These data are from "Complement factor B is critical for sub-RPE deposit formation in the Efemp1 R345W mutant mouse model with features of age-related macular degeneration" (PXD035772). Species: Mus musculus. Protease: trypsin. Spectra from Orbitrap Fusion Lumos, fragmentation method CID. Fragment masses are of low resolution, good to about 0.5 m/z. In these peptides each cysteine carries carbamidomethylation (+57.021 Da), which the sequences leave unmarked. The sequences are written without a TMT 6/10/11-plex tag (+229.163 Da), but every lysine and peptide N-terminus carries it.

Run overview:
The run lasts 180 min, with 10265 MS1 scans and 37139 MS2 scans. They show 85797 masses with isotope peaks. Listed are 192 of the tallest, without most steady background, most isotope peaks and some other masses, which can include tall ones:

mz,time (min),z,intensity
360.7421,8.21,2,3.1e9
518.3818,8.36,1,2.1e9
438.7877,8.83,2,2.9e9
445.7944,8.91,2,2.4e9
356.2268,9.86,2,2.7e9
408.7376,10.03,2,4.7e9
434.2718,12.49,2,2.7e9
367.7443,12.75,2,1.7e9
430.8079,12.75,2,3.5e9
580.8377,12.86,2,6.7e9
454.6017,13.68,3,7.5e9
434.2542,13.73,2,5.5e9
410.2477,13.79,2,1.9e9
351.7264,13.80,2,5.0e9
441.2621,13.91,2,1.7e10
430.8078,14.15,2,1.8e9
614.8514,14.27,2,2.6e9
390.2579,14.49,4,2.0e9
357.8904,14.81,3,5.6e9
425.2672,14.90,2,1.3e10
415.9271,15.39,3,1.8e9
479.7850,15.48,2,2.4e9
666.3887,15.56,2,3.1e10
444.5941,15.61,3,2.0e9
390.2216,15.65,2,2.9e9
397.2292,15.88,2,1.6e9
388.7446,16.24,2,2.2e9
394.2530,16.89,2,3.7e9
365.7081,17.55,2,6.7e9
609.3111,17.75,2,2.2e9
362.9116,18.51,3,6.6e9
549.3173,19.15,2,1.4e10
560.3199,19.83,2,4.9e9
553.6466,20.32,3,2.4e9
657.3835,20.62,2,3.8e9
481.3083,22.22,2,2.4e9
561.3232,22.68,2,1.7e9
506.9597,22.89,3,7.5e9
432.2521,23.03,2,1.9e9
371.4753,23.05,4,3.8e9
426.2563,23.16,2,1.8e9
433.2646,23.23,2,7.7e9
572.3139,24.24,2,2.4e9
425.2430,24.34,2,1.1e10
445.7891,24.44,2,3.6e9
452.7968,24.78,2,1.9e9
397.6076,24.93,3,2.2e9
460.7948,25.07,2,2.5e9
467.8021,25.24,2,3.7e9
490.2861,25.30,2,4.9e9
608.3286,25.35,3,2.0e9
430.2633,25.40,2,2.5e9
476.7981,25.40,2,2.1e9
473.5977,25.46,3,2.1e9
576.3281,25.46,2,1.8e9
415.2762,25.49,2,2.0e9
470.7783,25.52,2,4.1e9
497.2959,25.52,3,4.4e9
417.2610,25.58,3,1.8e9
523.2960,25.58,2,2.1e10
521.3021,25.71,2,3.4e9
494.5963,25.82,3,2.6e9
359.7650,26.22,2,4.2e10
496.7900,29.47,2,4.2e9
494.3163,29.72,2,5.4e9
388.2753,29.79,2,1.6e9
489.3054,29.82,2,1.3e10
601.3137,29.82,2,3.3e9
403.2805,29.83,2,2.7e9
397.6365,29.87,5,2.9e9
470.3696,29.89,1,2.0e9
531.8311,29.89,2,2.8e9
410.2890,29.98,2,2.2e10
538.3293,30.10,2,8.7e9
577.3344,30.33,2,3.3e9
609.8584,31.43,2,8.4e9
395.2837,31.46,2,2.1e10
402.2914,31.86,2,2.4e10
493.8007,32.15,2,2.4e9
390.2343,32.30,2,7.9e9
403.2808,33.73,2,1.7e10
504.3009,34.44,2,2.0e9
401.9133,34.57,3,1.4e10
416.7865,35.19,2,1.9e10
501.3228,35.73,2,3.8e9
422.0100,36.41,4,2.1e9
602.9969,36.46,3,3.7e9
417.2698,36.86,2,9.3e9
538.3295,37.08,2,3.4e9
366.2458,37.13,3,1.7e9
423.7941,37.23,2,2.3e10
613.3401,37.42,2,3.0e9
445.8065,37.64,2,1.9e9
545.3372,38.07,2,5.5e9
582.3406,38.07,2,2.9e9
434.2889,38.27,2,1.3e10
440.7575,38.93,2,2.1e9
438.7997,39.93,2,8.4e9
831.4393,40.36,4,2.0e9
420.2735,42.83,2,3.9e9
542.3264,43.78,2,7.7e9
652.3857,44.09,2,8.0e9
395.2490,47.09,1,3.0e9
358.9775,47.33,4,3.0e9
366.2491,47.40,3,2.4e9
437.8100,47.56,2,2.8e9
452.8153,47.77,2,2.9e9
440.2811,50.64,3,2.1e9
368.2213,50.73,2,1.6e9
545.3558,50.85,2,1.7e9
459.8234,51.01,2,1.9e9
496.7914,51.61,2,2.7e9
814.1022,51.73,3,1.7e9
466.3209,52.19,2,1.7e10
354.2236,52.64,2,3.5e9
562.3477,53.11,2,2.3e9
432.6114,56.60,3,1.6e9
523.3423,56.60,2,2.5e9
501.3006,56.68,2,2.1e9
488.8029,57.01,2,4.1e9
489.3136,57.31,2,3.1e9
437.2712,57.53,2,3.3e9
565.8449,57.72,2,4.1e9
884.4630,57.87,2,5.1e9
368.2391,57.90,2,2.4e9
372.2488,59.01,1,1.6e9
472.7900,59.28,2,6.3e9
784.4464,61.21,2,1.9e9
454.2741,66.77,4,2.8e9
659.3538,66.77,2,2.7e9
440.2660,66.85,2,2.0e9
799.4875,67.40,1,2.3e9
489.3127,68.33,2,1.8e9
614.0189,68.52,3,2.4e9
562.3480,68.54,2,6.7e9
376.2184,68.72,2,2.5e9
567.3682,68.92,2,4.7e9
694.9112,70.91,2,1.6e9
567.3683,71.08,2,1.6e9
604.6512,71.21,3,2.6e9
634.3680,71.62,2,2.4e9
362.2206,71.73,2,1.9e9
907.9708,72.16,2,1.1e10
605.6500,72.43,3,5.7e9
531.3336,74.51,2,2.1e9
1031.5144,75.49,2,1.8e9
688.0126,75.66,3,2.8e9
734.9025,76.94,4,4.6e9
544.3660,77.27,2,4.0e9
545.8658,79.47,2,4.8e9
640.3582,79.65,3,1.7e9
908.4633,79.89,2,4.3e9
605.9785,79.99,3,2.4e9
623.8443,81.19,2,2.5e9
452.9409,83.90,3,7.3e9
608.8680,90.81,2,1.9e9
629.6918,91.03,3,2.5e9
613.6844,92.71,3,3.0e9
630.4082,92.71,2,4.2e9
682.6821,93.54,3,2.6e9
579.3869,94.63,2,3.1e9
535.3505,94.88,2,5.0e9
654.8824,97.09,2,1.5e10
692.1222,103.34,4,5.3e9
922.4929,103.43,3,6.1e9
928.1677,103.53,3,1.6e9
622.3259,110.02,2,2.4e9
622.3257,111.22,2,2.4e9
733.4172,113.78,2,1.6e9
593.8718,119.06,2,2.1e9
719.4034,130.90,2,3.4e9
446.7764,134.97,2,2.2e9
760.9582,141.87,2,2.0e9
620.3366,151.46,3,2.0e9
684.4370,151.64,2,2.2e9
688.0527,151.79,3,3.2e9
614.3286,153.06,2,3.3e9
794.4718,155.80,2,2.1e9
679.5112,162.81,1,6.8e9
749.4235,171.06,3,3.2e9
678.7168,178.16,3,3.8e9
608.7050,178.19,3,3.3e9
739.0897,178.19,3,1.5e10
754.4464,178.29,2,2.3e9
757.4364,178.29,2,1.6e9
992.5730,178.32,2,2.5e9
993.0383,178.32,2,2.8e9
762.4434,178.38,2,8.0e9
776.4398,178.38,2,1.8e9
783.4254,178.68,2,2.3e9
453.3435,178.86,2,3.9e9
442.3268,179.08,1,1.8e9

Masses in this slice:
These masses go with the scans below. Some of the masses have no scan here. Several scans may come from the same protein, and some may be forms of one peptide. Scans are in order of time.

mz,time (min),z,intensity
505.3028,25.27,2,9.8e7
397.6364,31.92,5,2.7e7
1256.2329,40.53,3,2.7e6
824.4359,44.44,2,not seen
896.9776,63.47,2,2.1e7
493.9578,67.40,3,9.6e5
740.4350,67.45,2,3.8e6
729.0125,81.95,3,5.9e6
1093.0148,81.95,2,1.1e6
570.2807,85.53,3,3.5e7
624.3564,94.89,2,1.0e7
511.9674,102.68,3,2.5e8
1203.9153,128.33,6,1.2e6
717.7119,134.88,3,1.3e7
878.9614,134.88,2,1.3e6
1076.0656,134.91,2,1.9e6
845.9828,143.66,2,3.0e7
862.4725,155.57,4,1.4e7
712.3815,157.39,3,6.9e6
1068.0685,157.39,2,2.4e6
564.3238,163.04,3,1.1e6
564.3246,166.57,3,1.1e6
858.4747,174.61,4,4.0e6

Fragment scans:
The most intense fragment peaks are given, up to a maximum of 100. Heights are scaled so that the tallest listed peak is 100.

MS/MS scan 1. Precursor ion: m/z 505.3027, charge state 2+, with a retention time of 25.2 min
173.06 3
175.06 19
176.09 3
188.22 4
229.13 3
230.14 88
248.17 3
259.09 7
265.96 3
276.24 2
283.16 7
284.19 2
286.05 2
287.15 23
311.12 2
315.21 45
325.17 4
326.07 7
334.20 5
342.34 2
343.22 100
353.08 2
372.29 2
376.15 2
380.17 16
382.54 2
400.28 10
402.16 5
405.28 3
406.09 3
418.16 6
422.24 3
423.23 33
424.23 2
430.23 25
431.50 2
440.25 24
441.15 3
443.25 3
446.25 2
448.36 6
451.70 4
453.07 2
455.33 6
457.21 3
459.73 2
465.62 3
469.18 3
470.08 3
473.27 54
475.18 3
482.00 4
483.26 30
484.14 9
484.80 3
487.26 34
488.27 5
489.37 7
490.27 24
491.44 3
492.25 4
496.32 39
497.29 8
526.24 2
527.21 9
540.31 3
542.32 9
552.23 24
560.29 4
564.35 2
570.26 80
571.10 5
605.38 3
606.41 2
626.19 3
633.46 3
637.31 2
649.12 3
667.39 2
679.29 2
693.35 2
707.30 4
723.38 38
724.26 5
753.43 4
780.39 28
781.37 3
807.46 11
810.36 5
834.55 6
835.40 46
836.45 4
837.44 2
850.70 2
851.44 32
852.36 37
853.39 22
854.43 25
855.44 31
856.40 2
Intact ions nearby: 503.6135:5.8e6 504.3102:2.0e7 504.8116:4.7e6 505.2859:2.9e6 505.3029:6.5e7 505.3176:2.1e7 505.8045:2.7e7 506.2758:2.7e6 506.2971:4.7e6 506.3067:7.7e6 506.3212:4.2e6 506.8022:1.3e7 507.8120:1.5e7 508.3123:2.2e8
Peptide candidates:
* GPVSPPAR | 0.98
Source protein: Nascent polypeptide-associated complex subunit alpha, muscle-specific form (Naca, P70670)
Labelled peaks:
mz,ion
343.22,y(3)
570.26,b(4)
835.40,b(7)
496.32,prec-H2O++
723.38,y(7)
483.26,b(3)
552.23,b(4)-H2O
440.25,y(4)
287.15,b(1)
175.06,y(1)
807.46,a(7)
527.21,y(5)
484.14,b(3) isotope
542.32,a(4)
259.09,a(1)
455.33,a(3)
571.10,b(4) isotope
724.26,y(7) isotope
325.17,y(3)-H2O
836.45,b(7) isotope
229.13,y(2)-NH3
441.15,y(4) isotope
667.39,b(5)

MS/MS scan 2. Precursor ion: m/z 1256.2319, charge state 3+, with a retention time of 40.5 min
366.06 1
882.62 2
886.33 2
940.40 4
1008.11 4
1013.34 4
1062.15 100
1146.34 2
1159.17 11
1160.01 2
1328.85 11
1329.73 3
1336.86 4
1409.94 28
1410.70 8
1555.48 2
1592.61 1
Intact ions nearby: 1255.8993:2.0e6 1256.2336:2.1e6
Peptide candidates: no reliable match

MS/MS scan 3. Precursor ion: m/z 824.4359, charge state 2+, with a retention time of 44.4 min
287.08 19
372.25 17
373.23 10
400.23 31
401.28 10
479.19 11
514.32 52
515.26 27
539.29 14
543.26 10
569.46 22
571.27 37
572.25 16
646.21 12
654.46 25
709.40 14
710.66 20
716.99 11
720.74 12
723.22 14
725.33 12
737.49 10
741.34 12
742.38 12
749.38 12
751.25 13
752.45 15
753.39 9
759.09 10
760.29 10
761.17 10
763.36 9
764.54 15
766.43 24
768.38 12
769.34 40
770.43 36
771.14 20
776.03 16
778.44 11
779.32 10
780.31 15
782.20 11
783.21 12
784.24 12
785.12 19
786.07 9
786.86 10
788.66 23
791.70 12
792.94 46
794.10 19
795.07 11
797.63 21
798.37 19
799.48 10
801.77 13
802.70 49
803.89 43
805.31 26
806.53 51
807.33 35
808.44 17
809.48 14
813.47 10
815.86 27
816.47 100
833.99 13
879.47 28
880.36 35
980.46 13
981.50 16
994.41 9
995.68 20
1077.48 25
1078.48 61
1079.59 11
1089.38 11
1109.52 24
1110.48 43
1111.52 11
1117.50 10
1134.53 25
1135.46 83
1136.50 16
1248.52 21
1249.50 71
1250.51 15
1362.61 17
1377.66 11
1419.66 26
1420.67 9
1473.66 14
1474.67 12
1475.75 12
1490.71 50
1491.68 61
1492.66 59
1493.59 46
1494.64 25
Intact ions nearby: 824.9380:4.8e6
Peptide candidates:
* GLNGPTGP[Oxidation]P[Oxidation]GPP[Oxidation]GPR | 0.60
* something unlisted | 0.40
Source protein: Collagen alpha-1(X) chain (Col10a1, Q05306), if the peptide is right
Labelled peaks:
mz,ion
514.32,b(3)
769.34,b(6)
571.27,b(4)
400.23,b(2)
879.47,y(9)
805.31,y(8)-NH3
1077.48,y(11)
1134.53,y(12)
1109.52,b(10)
1248.52,y(13)
287.08,b(1)
372.25,a(2)
572.25,b(4) isotope
752.45,b(6)-NH3
709.40,y(7)
1473.66,b(14)
539.29,y(5)
980.46,y(10)
1474.67,b(14) isotope
741.34,a(6)
401.28,b(2) isotope
543.26,a(4)
1117.50,y(12)-NH3
753.39,b(6)-NH3 isotope

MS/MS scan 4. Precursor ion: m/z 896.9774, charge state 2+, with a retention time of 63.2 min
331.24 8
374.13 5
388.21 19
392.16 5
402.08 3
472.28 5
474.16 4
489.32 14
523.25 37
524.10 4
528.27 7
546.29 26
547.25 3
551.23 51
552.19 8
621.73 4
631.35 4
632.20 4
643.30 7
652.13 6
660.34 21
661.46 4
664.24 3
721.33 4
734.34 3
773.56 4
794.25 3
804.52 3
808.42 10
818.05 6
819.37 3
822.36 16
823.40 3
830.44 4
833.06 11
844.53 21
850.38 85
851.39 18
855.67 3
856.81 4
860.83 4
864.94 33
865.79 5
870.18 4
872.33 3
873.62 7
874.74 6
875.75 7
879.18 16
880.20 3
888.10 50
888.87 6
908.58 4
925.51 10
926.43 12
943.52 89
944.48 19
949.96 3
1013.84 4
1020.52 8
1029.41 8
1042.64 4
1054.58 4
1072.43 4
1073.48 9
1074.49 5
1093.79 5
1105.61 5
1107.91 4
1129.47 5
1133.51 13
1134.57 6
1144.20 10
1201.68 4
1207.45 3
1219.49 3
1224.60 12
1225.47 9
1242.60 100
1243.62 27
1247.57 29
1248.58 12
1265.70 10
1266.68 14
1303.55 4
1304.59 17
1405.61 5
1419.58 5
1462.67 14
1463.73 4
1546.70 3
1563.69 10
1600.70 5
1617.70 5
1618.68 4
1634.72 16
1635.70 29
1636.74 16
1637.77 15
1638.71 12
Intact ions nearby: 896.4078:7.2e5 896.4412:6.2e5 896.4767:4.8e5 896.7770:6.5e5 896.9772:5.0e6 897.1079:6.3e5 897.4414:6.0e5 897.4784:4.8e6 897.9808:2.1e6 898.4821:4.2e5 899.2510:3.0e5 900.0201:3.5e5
Peptide candidates:
* TGYP[Oxidation]GEP[Oxidation]GLNGP[Oxidation]K | 0.90
Source protein: Collagen alpha-1(X) chain (Col10a1, Q05306)
Labelled peaks:
mz,ion
1242.60,y(10)
943.52,y(7)
850.38,b(6)
551.23,b(3)
888.10,prec-H2O++
523.25,a(3)
1247.57,b(10)
1243.62,y(10) isotope
546.29,y(3)
660.34,y(4)
388.21,b(2)
944.48,y(7) isotope
851.39,b(6) isotope
1304.59,b(11)
822.36,a(6)
489.32,y(2)
1462.67,y(12)
1133.51,b(9)
1248.58,b(10) isotope
926.43,y(7)-NH3
1224.60,y(10)-H2O
925.51,y(7)-H2O
1225.47,y(10)-H2O isotope
331.24,b(1)
1020.52,b(8)
552.19,b(3) isotope
643.30,y(4)-NH3
1134.57,b(9) isotope
1129.47,y(9)
1405.61,y(11)
721.33,b(5)
830.44,y(6)
1463.73,y(12) isotope
773.56,y(5)
661.46,y(4) isotope
1054.58,y(8)-H2O
547.25,y(3) isotope
664.24,b(4)

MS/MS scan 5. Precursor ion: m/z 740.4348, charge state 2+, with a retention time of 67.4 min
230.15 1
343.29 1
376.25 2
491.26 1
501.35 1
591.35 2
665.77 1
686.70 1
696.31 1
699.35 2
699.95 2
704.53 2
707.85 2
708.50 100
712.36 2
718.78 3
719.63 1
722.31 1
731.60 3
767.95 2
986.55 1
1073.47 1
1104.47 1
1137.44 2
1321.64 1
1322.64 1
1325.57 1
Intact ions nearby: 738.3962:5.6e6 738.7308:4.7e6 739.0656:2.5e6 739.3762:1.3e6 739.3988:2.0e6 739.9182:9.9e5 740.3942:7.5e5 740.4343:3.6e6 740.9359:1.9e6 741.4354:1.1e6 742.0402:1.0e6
Peptide candidates:
* TVAM[Oxidation]QISQK | 0.90
Source protein: Aldehyde dehydrogenase, cytosolic 1 (Aldh1a7, O35945)
Labelled peaks:
mz,ion
731.60,prec-H2O++
704.53,y(4)
591.35,y(3)
376.25,y(1)

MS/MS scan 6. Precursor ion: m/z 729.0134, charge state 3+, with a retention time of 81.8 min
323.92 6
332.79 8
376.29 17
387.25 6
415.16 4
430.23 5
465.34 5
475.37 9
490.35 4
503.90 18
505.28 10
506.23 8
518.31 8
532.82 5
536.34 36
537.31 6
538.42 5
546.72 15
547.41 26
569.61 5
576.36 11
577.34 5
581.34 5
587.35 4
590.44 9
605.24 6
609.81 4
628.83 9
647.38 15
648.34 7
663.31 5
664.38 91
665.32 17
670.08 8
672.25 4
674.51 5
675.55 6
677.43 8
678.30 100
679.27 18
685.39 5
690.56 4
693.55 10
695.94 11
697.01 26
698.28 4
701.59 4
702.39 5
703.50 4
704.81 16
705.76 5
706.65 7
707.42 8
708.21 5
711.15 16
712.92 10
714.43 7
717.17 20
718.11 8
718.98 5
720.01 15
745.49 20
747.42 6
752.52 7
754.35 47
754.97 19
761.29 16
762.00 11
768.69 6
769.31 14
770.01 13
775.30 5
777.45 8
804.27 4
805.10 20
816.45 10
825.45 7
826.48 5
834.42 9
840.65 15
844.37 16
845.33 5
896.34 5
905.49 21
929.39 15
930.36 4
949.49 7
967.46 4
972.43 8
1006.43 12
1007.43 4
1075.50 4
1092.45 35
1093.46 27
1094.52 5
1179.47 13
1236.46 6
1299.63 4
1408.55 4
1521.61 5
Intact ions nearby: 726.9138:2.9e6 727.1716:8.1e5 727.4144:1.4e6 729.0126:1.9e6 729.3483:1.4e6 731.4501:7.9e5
Peptide candidates:
* CGACPPGYSGN[Deamidated]GIQCK | 0.98
Source protein: Thrombospondin-1 (Thbs1, Q80YQ1)
Labelled peaks:
mz,ion
678.30,b(4)
664.38,y(3)
754.35,y(12)++
536.34,y(2)
1092.45,b(8)
547.41,y(8)++
697.01,y(11)-H2O++
905.49,b(15)++
745.49,y(12)-H2O++
679.27,b(4) isotope
503.90,y(7)++
665.32,y(3) isotope
376.29,y(1)
844.37,a(6)
761.29,b(13)++
704.81,b(12)++
929.39,b(7)
546.72,b(8)++
647.38,y(3)-NH3
1179.47,b(9)
1006.43,y(7)
695.94,b(12)-H2O++
816.45,y(5)-H2O or b(14)-H2O++
834.42,y(5) or y(13)++
475.37,y(6)++
590.44,b(9)++
628.83,y(9)++
518.31,b(3)
777.45,y(4)
949.49,y(6)
537.31,y(2) isotope
1236.46,b(10)
1521.61,b(13)
896.34,b(15)-H2O++
775.30,b(5)
1007.43,y(7) isotope
1408.55,b(12)
609.81,b(10)-H2O++
930.36,b(7) isotope
490.35,a(3)

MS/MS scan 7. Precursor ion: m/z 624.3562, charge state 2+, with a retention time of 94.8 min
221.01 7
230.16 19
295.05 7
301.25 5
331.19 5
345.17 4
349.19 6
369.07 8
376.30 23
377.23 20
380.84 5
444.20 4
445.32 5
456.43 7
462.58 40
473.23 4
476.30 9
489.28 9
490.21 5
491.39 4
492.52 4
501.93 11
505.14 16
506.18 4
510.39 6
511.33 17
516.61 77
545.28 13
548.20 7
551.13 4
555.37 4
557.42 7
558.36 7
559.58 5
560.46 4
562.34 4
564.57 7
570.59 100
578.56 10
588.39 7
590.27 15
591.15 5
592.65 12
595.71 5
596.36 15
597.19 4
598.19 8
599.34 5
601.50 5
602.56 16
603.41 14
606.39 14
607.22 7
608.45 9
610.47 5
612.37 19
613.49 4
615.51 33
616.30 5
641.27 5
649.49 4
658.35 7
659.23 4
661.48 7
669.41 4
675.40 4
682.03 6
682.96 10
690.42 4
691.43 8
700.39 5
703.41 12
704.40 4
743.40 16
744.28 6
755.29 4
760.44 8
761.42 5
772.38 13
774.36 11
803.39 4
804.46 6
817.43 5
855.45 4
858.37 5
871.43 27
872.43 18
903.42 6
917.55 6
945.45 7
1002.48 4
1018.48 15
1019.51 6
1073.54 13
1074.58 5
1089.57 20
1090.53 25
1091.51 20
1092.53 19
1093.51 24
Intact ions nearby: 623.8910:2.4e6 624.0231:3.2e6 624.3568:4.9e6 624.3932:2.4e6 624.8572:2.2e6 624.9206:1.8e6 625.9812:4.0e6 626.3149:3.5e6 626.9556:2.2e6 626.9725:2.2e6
Peptide candidates:
* FVNLGGQGAR | 0.90
Source protein: ATP-sensitive inward rectifier potassium channel 14 (Kcnj14, Q8JZN3)
Labelled peaks:
mz,ion
615.51,prec-H2O++
871.43,y(9)
872.43,y(9) isotope
743.40,b(5)-NH3
590.27,b(3)
772.38,y(8)
545.28,y(6)
1073.54,b(9)
703.41,b(4)
476.30,b(2)
760.44,b(5)
945.45,b(7)
658.35,y(7)
349.19,a(1)
744.28,b(5)-NH3 isotope
817.43,b(6)
591.15,b(3) isotope
1074.58,b(9) isotope
761.42,b(5) isotope
641.27,y(7)-NH3
1002.48,b(8)
675.40,a(4)
704.40,b(4) isotope
562.34,a(3)
659.23,y(7) isotope

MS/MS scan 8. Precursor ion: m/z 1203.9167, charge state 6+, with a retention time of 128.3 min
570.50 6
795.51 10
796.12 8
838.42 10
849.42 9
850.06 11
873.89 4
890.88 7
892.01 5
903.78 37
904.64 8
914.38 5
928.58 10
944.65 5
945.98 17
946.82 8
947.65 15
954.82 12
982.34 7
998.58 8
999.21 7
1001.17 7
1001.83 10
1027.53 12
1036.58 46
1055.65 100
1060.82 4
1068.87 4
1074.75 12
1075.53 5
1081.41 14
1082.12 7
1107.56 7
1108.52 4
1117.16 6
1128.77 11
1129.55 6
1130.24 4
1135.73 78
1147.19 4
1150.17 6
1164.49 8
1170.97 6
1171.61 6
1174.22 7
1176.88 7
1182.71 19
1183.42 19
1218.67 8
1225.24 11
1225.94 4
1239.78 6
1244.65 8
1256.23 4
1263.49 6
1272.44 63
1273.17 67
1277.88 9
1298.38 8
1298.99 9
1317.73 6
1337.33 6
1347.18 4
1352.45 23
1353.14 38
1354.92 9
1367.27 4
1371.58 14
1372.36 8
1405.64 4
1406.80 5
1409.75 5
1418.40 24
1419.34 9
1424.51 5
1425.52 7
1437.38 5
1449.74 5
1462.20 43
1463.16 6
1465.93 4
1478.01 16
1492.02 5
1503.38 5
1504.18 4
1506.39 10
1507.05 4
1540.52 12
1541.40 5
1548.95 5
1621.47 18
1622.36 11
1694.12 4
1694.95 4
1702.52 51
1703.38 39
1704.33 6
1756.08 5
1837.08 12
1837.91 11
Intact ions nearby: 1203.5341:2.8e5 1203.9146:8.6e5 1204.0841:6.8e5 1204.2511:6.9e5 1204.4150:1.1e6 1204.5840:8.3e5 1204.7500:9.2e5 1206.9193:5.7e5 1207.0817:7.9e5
Peptide candidates: no confident match

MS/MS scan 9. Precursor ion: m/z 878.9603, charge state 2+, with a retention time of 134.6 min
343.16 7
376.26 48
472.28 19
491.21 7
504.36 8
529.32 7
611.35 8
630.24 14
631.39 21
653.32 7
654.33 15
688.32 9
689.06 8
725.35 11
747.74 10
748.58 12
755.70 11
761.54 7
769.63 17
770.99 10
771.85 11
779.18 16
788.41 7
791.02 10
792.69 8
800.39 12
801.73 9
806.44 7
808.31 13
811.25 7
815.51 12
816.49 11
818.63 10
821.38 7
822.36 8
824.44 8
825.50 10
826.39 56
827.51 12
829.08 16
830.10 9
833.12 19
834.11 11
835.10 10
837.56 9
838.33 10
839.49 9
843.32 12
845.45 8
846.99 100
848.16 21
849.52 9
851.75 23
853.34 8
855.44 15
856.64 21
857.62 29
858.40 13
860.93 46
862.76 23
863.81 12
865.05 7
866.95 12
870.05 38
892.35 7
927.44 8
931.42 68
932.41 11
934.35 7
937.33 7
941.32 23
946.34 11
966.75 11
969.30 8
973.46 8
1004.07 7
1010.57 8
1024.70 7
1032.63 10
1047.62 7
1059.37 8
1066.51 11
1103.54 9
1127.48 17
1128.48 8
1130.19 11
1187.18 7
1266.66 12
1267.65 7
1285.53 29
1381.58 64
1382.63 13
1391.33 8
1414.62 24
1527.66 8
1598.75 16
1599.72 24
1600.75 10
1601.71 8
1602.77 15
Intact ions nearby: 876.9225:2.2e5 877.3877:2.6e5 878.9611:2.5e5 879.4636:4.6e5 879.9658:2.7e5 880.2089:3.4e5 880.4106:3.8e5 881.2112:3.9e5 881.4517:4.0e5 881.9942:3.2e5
Peptide candidates:
* IEGTWDTAYDK | 0.99
Source protein: Adhesion G protein-coupled receptor L3 (Adgrl3, Q80TS3)
Labelled peaks:
mz,ion
931.42,b(6)
1381.58,b(10)
826.39,y(5)
376.26,y(1)
870.05,prec-H2O++
1285.53,y(9)
1414.62,y(10)
941.32,y(6)
472.28,b(2)
1127.48,y(7)
654.33,y(3)
630.24,b(4)
1382.63,b(10) isotope
1266.66,b(9)
827.51,y(5) isotope
725.35,y(4)
932.41,b(6) isotope
1103.54,b(8)
1128.48,y(7) isotope
343.16,b(1)
529.32,b(3)
491.21,y(2)
788.41,a(5)

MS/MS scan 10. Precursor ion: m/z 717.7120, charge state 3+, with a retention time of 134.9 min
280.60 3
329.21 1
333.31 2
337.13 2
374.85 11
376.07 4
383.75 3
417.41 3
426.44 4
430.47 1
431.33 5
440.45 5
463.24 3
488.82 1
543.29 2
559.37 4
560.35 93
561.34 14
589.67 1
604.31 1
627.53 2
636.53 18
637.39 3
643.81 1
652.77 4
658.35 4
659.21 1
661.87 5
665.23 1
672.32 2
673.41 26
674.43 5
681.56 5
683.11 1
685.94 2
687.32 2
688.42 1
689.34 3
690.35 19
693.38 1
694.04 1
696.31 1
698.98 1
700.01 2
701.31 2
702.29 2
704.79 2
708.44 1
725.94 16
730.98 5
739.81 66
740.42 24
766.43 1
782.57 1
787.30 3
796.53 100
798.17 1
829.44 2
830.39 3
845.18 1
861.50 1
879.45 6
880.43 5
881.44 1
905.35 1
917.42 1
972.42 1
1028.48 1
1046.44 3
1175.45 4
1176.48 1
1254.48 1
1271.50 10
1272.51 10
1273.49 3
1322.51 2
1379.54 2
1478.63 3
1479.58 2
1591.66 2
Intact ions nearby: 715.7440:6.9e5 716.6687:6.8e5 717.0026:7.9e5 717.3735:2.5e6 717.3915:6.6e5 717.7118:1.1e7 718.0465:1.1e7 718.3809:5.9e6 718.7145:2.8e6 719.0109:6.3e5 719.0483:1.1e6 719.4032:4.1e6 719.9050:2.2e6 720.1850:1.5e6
Peptide candidates:
* VTLDGDSEEM[Oxidation]GVIPSK | 0.99
Source protein: Disks large homolog 2 (Dlg2, Q91XM9)
Labelled peaks:
mz,ion
796.53,b(13)++
560.35,y(3)
739.81,b(12)++
673.41,y(4)
690.35,b(11)++
561.34,y(3) isotope
879.45,b(15)-H2O++
730.98,b(12)-H2O++
674.43,y(4) isotope
1175.45,b(9)
658.35,b(4)
1478.63,b(12)
280.60,y(3)++
787.30,b(13)-H2O++
1046.44,b(8)
830.39,b(6)
463.24,y(2)
337.13,y(4)++
1479.58,b(12) isotope
1379.54,b(11)
1322.51,b(10)
1176.48,b(9) isotope
659.21,b(4) isotope

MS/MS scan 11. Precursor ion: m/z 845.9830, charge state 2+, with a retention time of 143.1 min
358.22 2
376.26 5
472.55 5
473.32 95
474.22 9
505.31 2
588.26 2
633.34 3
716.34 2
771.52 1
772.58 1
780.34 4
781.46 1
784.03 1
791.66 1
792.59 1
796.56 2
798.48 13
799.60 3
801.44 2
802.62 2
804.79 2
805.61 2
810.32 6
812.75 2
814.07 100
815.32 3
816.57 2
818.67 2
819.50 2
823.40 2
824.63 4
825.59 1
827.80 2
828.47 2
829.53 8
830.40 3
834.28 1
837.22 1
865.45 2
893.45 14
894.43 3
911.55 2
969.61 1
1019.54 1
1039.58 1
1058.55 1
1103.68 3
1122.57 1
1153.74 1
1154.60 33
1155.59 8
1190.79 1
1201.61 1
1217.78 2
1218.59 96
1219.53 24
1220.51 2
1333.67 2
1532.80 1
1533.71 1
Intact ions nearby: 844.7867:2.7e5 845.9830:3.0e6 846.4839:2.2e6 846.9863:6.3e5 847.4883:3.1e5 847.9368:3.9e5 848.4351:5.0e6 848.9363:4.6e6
Peptide candidates:
* QFQM[Oxidation]IPLDPK | 0.99
Source protein: Thrombospondin-1 (Thbs1, Q80YQ1)
Labelled peaks:
mz,ion
1218.59,b(8)
473.32,y(2)
1219.53,b(8) isotope
893.45,b(5)
798.48,y(5)
474.22,y(2) isotope
376.26,y(1)
780.34,b(4)
1103.68,b(7)
633.34,b(3)
799.60,y(5) isotope
894.43,b(5) isotope
911.55,y(6)
1333.67,y(9)
588.26,y(3)

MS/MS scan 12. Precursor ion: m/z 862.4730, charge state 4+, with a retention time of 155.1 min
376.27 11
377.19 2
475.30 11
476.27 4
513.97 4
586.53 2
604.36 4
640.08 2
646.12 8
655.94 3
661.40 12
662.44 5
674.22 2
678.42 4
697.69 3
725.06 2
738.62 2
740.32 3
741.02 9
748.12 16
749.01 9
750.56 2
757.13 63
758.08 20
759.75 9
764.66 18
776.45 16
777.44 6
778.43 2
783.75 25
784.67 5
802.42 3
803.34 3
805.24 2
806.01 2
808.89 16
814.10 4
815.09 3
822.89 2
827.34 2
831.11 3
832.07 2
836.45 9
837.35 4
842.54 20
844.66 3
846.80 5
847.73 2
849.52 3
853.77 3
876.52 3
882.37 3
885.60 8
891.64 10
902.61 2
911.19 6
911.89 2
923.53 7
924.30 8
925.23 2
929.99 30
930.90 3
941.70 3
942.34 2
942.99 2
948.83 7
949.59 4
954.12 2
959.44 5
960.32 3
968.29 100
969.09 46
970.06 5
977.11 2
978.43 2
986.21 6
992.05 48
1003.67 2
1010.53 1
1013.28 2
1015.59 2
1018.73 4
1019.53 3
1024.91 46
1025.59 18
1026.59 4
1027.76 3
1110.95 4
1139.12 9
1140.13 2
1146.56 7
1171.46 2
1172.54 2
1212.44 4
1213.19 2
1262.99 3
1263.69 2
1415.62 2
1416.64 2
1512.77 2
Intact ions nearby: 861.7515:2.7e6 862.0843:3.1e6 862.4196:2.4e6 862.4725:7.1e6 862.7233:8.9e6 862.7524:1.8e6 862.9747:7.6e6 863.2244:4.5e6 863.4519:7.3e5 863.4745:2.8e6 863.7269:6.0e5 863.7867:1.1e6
Peptide candidates:
* RKPADLQNLAPGTNPPFM[Oxidation]TFDGEVK | 0.99
Source protein: Chloride intracellular channel protein 6 (Clic6, Q8BHB9)
Labelled peaks:
mz,ion
968.29,b(14)++
757.13,y(11)++
1024.91,b(24)+++
929.99,b(21)+++
783.75,b(10)++
748.12,b(9)++
776.45,y(5)
661.40,y(4)
376.27,y(1)
475.30,y(2)
1139.12,b(17)++
759.75,b(17)+++
923.53,y(6)
777.44,y(5) isotope
911.19,b(13)++
662.44,y(4) isotope
513.97,b(5)++
814.10,y(12)++
476.27,y(2) isotope
604.36,y(3)
941.70,y(15)++
1415.62,y(10)
1416.64,y(10) isotope
377.19,y(1) isotope
1512.77,y(11)

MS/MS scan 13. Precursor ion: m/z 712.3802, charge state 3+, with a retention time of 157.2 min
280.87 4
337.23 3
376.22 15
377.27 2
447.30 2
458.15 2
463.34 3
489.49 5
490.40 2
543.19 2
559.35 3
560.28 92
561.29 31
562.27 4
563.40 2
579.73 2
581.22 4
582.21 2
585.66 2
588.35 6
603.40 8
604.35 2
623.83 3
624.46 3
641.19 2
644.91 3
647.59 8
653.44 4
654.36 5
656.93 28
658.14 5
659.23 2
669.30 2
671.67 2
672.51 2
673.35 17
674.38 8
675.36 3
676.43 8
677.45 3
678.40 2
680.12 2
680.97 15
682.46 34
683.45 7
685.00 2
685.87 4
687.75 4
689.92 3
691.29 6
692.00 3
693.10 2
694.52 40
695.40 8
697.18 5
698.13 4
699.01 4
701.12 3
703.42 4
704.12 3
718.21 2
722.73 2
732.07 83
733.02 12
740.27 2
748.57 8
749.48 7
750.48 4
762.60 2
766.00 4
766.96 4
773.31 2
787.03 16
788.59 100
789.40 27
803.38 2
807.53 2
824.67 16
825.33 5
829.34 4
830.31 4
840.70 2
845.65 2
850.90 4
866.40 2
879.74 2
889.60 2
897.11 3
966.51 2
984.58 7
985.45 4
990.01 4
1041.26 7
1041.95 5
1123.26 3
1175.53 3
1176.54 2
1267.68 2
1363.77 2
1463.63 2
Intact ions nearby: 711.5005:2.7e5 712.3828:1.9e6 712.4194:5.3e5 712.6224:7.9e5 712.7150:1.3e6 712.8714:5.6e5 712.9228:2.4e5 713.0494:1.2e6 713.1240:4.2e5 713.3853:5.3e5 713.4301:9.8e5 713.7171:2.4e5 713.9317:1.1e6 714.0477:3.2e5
Compared with scan 10, this peptide measures about 16.00 Da lighter. Shared peaks include that scan's b(9), y(2), y(3) and y(4). Shifted by that mass, divided by the ion's charge: scan 10's b(11)++ to 682.46, b(12)++ to 732.07, b(13)++ to 788.59.
Peptide candidates:
* VTLDGDSEEMGVIPSK | 0.99
Source protein: Disks large homolog 2 (Dlg2, Q91XM9)
Labelled peaks:
mz,ion
788.59,b(13)++
560.28,y(3)
732.07,b(12)++
682.46,b(11)++
561.29,y(3) isotope
673.35,y(4)
376.22,y(1)
674.38,y(4) isotope
829.34,y(6)
1175.53,b(9)
463.34,y(2)
1176.54,b(9) isotope
377.27,y(1) isotope

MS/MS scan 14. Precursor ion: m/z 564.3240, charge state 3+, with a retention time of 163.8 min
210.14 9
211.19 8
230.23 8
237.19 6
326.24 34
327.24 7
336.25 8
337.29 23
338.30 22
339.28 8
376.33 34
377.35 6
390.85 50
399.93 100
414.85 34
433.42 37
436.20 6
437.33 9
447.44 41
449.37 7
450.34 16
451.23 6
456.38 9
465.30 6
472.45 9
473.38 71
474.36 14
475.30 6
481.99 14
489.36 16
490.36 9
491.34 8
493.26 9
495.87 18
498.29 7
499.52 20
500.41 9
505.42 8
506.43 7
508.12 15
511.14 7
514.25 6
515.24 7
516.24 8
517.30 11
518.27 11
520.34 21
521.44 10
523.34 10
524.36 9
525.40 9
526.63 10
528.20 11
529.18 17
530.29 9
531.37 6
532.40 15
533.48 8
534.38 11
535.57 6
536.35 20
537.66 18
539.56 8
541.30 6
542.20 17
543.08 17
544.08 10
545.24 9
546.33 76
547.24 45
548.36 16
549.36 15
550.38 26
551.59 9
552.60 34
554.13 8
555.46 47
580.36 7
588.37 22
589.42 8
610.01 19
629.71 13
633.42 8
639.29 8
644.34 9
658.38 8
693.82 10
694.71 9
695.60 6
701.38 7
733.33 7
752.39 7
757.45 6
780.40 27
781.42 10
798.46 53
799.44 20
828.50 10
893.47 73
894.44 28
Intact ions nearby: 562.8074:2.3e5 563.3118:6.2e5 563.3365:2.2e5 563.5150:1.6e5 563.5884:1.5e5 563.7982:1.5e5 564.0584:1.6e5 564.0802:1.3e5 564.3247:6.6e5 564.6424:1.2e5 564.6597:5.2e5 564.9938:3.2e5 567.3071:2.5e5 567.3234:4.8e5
Same neutral mass as scan 11, in a different charge state, but 21 min later. The peaks in common include scan 11's b(3), b(4), b(5), y(1), y(2), y(3) and y(5).
Peptide candidates:
* QFQM[Oxidation]IPLDPK | 0.99
Source protein: Thrombospondin-1 (Thbs1, Q80YQ1)
Labelled peaks:
mz,ion
399.93,y(5)++
893.47,b(5)
473.38,y(2)
798.46,y(5)
390.85,b(4)++ or y(5)-H2O++
447.44,b(5)++
376.33,y(1)
552.60,b(7)++
894.44,b(5) isotope
780.40,b(4)
588.37,y(3)
799.44,y(5) isotope
610.01,b(8)++
495.87,b(6)++
474.36,y(2) isotope
781.42,b(4) isotope
456.38,y(6)++ or y(2)-NH3
658.38,b(9)++ or y(9)-H2O++
589.42,y(3) isotope
505.42,b(2)
633.42,b(3)
701.38,y(4)
752.39,a(4)
377.35,y(1) isotope
237.19,y(2)++

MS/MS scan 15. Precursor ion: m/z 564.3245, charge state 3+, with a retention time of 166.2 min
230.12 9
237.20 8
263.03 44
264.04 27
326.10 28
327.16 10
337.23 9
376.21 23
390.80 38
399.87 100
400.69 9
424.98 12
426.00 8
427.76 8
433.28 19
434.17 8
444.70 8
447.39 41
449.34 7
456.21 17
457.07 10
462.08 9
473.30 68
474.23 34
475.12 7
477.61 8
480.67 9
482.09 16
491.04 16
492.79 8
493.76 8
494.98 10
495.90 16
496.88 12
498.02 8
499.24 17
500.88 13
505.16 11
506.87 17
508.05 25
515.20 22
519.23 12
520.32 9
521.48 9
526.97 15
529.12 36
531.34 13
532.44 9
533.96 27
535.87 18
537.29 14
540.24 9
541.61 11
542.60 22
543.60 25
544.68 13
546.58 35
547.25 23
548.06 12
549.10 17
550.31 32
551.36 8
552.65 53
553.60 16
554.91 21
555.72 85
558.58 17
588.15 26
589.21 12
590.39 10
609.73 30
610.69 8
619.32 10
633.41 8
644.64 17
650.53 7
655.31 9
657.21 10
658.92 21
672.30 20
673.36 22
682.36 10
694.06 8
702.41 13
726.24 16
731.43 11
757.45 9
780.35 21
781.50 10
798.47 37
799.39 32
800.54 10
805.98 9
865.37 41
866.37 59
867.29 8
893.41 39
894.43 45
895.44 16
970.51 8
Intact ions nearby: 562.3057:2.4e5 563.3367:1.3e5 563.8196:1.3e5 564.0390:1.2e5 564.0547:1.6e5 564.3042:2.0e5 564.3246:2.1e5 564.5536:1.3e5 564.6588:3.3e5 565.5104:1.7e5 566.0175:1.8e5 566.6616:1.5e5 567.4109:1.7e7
Same neutral mass as scan 11, in a different charge state, but 23 min later. Shared peaks include that scan's b(3), b(4), b(5), y(1), y(2) and y(5).
Peptide candidates:
* QFQM[Oxidation]IPLDPK | 0.99
Source protein: Thrombospondin-1 (Thbs1, Q80YQ1)
Labelled peaks:
mz,ion
399.87,y(5)++
473.30,y(2)
552.65,b(7)++
447.39,b(5)++
893.41,b(5)
390.80,b(4)++ or y(5)-H2O++
798.47,y(5)
609.73,b(8)++
376.21,y(1)
780.35,b(4)
456.21,y(6)++ or y(2)-NH3
495.90,b(6)++
505.16,b(2)
781.50,b(4) isotope
633.41,b(3)

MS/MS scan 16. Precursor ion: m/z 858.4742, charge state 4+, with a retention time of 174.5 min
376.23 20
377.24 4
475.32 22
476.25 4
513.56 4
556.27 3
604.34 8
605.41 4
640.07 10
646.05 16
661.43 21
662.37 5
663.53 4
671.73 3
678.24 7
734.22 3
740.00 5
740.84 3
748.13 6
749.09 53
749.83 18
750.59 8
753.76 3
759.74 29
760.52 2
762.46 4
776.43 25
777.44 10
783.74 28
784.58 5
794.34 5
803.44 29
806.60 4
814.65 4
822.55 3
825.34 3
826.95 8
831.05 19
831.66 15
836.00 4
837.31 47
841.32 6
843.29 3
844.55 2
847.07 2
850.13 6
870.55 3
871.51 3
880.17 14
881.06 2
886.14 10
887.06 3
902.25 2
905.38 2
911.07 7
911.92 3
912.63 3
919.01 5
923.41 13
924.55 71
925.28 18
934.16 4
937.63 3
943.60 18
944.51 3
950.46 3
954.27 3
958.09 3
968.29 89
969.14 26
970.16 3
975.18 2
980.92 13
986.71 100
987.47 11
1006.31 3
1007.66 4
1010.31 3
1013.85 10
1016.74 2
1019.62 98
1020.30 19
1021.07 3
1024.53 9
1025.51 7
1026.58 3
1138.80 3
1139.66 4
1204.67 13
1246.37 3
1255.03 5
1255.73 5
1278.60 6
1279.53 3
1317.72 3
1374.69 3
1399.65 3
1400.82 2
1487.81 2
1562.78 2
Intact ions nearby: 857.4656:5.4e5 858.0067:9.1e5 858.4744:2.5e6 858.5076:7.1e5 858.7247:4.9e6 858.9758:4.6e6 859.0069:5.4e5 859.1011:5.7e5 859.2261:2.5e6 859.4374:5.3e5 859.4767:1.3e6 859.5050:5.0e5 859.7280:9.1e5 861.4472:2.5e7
Against scan 12, the neutral mass is about 16.00 Da lighter. Shared peaks include that scan's b(17)++, b(17)+++, y(1), y(2), y(3), y(4), y(5) and y(6). Shifted by that mass, divided by the ion's charge: scan 12's b(24)+++ to 1019.62, y(10) to 1399.65, y(11)++ to 749.09.
Peptide candidates:
* RKPADLQNLAPGTNPPFMTFDGEVK | 0.99
Source protein: Chloride intracellular channel protein 6 (Clic6, Q8BHB9)
Labelled peaks:
mz,ion
1019.62,b(24)+++
968.29,b(14)++
924.55,y(15)-H2O++ or b(21)+++
749.09,y(11)++
759.74,b(17)+++
803.44,b(18)+++
783.74,b(10)++
776.43,y(5)
475.32,y(2)
661.43,y(4)
376.23,y(1)
646.05,b(14)+++
923.41,y(6)
886.14,b(20)+++
777.44,y(5) isotope
1024.53,y(7)
604.34,y(3)
911.07,b(13)++
662.37,y(4) isotope
476.25,y(2) isotope
377.24,y(1) isotope
1139.66,b(6)
605.41,y(3) isotope
1138.80,b(17)++
1399.65,y(10)
822.55,b(3)-H2O
1400.82,y(10) isotope

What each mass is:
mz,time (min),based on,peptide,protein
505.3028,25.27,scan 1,GPVSPPAR,Naca
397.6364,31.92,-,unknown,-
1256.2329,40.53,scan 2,unknown,-
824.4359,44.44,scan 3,GLNGPTGP[Oxidation]P[Oxidation]GPP[Oxidation]GPR (uncertain),"Col10a1, if the peptide is right"
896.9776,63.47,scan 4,TGYP[Oxidation]GEP[Oxidation]GLNGP[Oxidation]K,Col10a1
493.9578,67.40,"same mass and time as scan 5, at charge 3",TVAM[Oxidation]QISQK,Aldh1a7
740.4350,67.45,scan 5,TVAM[Oxidation]QISQK,Aldh1a7
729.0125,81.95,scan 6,CGACPPGYSGN[Deamidated]GIQCK,Thbs1
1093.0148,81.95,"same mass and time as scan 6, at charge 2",CGACPPGYSGN[Deamidated]GIQCK,Thbs1
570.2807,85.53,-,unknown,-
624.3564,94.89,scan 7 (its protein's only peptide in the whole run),FVNLGGQGAR,Kcnj14 (rests on one peptide)
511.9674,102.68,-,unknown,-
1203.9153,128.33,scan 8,unknown,-
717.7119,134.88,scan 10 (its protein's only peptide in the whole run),VTLDGDSEEM[Oxidation]GVIPSK,Dlg2 (rests on one peptide)
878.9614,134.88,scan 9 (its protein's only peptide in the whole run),IEGTWDTAYDK,Adgrl3 (rests on one peptide)
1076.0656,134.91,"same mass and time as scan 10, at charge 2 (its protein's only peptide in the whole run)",VTLDGDSEEM[Oxidation]GVIPSK,Dlg2 (rests on one peptide)
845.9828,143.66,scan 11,QFQM[Oxidation]IPLDPK,Thbs1
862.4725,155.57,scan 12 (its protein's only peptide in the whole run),RKPADLQNLAPGTNPPFM[Oxidation]TFDGEVK,Clic6 (rests on one peptide)
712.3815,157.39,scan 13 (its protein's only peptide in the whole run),VTLDGDSEEMGVIPSK,Dlg2 (rests on one peptide)
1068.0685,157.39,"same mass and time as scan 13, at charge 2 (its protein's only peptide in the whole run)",VTLDGDSEEMGVIPSK,Dlg2 (rests on one peptide)
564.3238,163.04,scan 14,QFQM[Oxidation]IPLDPK,Thbs1
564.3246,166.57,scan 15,QFQM[Oxidation]IPLDPK,Thbs1
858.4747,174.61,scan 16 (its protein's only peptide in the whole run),RKPADLQNLAPGTNPPFMTFDGEVK,Clic6 (rests on one peptide)

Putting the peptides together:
- Scans 6, 11, 14 and 15: 2 peptides of Thrombospondin-1 (Thbs1, Q80YQ1). These scans cover residues 573-588 and 960-969 of its 1171 residues.